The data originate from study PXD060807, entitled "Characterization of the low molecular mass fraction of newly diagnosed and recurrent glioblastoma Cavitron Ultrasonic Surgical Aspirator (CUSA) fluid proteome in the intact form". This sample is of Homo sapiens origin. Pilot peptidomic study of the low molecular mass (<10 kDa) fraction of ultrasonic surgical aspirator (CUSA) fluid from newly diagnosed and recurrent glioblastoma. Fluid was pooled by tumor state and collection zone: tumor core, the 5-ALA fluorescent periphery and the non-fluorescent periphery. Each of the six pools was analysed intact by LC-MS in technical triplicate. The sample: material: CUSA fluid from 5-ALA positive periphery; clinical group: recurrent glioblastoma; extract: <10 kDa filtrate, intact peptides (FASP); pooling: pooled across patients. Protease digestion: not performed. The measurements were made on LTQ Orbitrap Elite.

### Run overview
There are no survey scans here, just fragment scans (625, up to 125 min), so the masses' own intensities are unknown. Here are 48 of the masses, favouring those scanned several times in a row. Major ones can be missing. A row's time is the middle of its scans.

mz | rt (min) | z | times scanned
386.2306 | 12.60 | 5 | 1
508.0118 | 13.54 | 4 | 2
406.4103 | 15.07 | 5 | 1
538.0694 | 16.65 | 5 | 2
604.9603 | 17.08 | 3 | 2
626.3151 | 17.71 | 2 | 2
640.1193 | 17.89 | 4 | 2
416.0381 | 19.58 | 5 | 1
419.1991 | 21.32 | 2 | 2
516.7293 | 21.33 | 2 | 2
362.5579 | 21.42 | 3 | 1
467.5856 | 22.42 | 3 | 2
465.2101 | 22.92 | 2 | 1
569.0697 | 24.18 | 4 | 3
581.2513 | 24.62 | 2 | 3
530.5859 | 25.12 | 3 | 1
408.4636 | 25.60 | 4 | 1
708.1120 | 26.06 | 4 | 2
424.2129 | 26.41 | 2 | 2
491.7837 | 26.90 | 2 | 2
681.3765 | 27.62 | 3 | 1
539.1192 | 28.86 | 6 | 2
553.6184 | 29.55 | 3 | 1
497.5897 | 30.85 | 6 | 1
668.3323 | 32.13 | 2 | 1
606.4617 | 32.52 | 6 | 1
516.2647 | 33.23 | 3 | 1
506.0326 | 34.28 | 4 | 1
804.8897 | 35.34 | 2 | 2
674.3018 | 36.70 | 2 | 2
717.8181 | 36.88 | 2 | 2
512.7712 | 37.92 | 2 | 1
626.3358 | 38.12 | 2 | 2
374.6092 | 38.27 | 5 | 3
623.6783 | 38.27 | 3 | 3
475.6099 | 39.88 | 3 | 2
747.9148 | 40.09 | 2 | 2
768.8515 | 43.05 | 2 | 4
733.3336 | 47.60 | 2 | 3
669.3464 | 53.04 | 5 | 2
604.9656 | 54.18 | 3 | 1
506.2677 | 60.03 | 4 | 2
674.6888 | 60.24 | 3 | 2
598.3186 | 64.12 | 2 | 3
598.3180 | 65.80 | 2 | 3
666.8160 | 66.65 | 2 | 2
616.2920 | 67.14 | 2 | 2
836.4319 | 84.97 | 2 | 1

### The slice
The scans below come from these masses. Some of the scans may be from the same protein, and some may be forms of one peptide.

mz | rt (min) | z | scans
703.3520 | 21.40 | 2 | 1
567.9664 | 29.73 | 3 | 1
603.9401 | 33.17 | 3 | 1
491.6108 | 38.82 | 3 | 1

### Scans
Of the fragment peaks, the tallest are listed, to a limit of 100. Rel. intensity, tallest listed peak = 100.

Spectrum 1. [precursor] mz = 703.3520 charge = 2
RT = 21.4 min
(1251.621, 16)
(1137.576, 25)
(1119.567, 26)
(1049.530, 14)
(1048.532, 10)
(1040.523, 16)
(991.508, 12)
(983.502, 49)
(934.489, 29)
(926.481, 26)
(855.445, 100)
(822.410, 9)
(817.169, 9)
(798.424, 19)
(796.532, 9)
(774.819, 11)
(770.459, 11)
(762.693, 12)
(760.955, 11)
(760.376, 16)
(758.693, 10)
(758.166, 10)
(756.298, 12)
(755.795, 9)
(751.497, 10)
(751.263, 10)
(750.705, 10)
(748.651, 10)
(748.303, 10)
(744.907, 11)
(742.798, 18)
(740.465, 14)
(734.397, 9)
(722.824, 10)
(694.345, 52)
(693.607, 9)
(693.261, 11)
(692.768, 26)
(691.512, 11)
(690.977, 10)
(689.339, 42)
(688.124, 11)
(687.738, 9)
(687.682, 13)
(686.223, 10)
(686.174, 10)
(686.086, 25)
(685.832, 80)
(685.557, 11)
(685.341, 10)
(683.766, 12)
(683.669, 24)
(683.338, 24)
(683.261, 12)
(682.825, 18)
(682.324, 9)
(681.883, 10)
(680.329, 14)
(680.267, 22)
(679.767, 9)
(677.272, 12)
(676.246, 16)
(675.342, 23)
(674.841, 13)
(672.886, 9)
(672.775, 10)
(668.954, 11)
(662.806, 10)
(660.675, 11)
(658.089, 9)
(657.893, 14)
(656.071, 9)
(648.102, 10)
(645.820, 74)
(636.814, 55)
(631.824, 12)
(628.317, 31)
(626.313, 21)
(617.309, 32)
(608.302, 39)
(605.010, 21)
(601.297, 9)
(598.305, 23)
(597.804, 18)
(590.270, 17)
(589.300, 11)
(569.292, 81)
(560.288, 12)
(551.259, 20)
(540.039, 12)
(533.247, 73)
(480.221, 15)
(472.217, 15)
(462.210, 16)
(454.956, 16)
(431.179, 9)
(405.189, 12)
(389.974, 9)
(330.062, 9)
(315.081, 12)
Fragment assignments: y7 472.217, y8 628.317, y10 798.424, y11 855.445, y12 926.481, y13 983.502, y14 1040.523, y15 1137.576, y15(2+) 569.292, y16(2+) 597.804, y17 1251.621, y17(2+) 626.313, y18(2+) 674.841, b7 480.221, b8 551.259, b12 934.489, b13 991.508, b14 1048.532, b15 1119.567, b15(2+) 560.288, b17(2+) 617.309, b18(2+) 645.820, y9-NH3 682.324, b6-H2O 405.189, b7-H2O 462.210, b8-H2O 533.247, b9-H2O 590.270, b10-H2O 689.339, b11-H2O 760.376, b17-H2O(2+) 608.302, b18-H2O(2+) 636.814, precursor-H2O(2+) 694.345, y16(2+) M+1 598.305
Match: GPGGPGGAGVARGGAGGGP (confidence 99%)
From: Neurogranin (NRGN, Q92686)

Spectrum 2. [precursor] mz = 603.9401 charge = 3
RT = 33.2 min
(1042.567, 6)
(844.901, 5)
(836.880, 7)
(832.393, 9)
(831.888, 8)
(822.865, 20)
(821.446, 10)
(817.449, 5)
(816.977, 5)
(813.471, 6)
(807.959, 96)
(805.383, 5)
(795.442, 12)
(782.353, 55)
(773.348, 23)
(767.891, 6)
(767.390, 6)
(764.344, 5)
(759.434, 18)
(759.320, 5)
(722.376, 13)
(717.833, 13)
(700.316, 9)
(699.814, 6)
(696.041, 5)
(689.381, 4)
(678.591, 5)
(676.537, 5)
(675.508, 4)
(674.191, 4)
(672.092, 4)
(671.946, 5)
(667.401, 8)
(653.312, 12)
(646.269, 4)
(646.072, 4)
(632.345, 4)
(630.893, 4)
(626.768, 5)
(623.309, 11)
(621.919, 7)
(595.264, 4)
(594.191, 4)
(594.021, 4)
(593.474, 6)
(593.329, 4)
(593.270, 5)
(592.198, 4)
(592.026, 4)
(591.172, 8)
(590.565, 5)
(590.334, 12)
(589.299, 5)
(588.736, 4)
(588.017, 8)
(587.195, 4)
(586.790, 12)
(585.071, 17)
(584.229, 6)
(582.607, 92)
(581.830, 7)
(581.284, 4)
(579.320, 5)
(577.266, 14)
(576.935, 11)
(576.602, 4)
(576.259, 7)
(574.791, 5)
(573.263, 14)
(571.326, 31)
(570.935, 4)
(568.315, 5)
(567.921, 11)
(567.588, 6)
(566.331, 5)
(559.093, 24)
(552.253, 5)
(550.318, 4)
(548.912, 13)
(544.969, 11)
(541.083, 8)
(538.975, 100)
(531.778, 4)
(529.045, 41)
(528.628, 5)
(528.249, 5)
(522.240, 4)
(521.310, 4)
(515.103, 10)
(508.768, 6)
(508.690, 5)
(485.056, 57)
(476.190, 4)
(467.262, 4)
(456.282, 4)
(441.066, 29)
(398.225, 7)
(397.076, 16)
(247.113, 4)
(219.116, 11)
Fragment assignments: y6 795.442, y6(2+) 398.225, y10(2+) 653.312, y11(2+) 717.833, y12(2+) 782.353, y13(2+) 831.888, b2 247.113, b13(2+) 822.865, y9-H2O(2+) 586.790, y12-H2O(2+) 773.348, a2 219.116, precursor-CH4SO(3+) 582.607, y13(2+) M+1 832.393
Match: M[Oxidation]VEEDEHEPKFEKF (confidence 90%)
From: Spectrin alpha chain, erythrocytic 1 (SPTA1, P02549)

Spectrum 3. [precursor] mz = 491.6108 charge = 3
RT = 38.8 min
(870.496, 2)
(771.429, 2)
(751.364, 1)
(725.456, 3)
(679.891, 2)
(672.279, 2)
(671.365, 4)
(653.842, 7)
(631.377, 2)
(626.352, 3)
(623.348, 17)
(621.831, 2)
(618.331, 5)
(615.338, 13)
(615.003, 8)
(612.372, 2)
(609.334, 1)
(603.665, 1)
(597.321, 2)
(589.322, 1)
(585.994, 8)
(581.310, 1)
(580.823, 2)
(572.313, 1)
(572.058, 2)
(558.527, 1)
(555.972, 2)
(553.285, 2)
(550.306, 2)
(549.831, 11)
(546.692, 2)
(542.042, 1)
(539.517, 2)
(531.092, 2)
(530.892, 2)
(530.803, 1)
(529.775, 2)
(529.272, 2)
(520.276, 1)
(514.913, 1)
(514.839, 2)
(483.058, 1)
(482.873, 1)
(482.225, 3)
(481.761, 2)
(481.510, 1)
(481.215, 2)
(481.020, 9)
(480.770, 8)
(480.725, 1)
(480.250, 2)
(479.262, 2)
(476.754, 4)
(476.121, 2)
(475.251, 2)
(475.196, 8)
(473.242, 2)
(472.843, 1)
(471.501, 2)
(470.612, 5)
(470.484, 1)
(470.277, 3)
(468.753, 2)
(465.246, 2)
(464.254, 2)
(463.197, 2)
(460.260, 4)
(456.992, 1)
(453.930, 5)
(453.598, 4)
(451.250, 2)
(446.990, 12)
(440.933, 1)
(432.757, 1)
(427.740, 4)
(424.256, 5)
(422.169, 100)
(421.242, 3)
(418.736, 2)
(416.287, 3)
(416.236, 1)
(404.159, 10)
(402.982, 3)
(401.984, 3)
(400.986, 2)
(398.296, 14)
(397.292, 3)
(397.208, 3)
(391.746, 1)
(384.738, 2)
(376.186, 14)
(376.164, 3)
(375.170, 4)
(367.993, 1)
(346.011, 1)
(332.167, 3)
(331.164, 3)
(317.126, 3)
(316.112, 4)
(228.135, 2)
Fragment assignments: y4 416.287, y6 631.377, y10(2+) 549.831, y11(2+) 623.348, y12(2+) 679.891, y12(3+) 453.598, b3 228.135, b4 375.170, b9(2+) 465.246, b10(2+) 529.272, b12(2+) 621.831, b13(2+) 671.365, b5-CH4SO 424.256, precursor-CH4SO(3+) 470.277, y12(3+) M+1 453.930, b10(2+) M+1 529.775
Match: GGIM[Oxidation]LPEKSQGKVL (confidence 90%)
From: 10 kDa heat shock protein, mitochondrial (HSPE1, P61604)

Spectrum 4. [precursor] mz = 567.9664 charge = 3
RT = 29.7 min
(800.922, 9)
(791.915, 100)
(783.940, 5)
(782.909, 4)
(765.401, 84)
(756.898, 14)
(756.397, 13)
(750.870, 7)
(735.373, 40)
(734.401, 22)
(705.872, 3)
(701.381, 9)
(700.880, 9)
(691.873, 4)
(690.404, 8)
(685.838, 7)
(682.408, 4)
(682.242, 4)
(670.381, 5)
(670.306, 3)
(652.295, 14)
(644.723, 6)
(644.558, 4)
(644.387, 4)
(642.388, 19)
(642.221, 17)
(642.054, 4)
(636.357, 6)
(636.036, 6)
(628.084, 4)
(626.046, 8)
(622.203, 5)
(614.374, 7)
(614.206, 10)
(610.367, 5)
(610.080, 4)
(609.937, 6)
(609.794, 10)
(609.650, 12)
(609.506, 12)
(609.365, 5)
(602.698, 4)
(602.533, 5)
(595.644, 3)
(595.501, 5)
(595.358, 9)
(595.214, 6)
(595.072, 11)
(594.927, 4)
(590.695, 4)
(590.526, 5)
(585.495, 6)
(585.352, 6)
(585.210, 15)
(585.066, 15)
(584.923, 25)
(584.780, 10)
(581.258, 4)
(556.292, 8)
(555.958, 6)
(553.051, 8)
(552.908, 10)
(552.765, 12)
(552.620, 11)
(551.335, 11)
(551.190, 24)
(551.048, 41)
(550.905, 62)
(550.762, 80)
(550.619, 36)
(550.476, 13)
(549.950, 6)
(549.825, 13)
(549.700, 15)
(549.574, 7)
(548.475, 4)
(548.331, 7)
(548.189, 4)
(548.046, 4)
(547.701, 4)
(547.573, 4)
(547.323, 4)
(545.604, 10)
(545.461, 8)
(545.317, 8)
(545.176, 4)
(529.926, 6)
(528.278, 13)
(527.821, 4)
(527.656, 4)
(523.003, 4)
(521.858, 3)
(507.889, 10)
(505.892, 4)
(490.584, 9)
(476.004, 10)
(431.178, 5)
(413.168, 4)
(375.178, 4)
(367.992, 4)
Fragment assignments: y10(2+) 636.357, y11(2+) 700.880, y12(2+) 765.401, y13(2+) 800.922, b4 431.178, b11(2+) 685.838, b12(2+) 735.373, b13(2+) 791.915, y11-H2O(2+) 691.873, y12-H2O(2+) 756.397, b4-H2O 413.168, b13-H2O(2+) 782.909, y11(2+) M+1 701.381, y12-H2O(2+) M+1 756.898
Match: TAEEIQERRQEVLT (confidence 99%)
From: Spectrin alpha chain, erythrocytic 1 (SPTA1, P02549)

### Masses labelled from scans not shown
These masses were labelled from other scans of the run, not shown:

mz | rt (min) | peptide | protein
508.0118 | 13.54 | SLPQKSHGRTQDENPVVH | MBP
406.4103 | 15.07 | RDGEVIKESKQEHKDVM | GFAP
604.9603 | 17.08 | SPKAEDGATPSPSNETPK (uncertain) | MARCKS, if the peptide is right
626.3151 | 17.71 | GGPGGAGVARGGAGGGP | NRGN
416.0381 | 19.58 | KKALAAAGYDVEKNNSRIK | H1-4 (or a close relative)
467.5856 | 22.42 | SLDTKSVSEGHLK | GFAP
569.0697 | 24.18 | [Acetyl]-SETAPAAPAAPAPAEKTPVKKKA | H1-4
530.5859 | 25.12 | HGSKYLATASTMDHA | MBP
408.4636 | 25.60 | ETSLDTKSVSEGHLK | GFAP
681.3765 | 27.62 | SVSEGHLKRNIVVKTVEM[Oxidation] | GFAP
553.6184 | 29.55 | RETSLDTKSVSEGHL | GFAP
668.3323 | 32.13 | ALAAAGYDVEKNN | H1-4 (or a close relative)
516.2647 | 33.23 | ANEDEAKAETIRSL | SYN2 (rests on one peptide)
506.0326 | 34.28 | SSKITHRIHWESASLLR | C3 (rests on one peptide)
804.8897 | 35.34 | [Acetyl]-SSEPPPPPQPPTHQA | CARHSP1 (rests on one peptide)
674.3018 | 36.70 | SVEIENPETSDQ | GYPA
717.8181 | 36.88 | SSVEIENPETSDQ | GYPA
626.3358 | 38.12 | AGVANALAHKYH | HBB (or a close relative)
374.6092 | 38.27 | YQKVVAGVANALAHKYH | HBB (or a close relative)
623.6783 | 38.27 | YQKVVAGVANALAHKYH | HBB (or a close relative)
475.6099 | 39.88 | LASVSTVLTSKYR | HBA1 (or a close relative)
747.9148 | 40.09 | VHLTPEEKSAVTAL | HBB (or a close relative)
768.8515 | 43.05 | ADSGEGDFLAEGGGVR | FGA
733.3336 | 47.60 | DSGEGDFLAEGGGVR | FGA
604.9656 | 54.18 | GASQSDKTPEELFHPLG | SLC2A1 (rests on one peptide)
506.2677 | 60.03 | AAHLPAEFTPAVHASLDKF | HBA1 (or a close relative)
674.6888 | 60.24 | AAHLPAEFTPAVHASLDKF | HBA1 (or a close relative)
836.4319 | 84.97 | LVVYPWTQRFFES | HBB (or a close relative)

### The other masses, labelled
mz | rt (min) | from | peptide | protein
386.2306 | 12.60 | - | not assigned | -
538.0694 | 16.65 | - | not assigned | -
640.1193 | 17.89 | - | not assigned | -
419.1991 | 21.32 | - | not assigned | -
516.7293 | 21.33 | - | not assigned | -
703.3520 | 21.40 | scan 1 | GPGGPGGAGVARGGAGGGP | NRGN
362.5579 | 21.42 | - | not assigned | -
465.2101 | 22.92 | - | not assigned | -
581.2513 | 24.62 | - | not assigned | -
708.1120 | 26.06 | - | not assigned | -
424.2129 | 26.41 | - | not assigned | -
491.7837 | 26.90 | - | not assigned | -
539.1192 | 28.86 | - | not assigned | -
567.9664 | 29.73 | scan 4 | TAEEIQERRQEVLT | SPTA1
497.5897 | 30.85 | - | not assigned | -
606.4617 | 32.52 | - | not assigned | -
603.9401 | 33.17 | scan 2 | M[Oxidation]VEEDEHEPKFEKF | SPTA1
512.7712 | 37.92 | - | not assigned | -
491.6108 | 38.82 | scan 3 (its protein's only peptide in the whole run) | GGIM[Oxidation]LPEKSQGKVL | HSPE1 (rests on one peptide)
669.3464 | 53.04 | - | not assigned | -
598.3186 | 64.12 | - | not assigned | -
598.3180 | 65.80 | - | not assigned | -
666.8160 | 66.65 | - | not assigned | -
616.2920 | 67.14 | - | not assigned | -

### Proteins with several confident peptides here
- Scans 2 and 4: 2 peptides of Spectrin alpha chain, erythrocytic 1 (SPTA1, P02549). These scans cover residues 20-33 and 2309-2322 of its 2419 residues.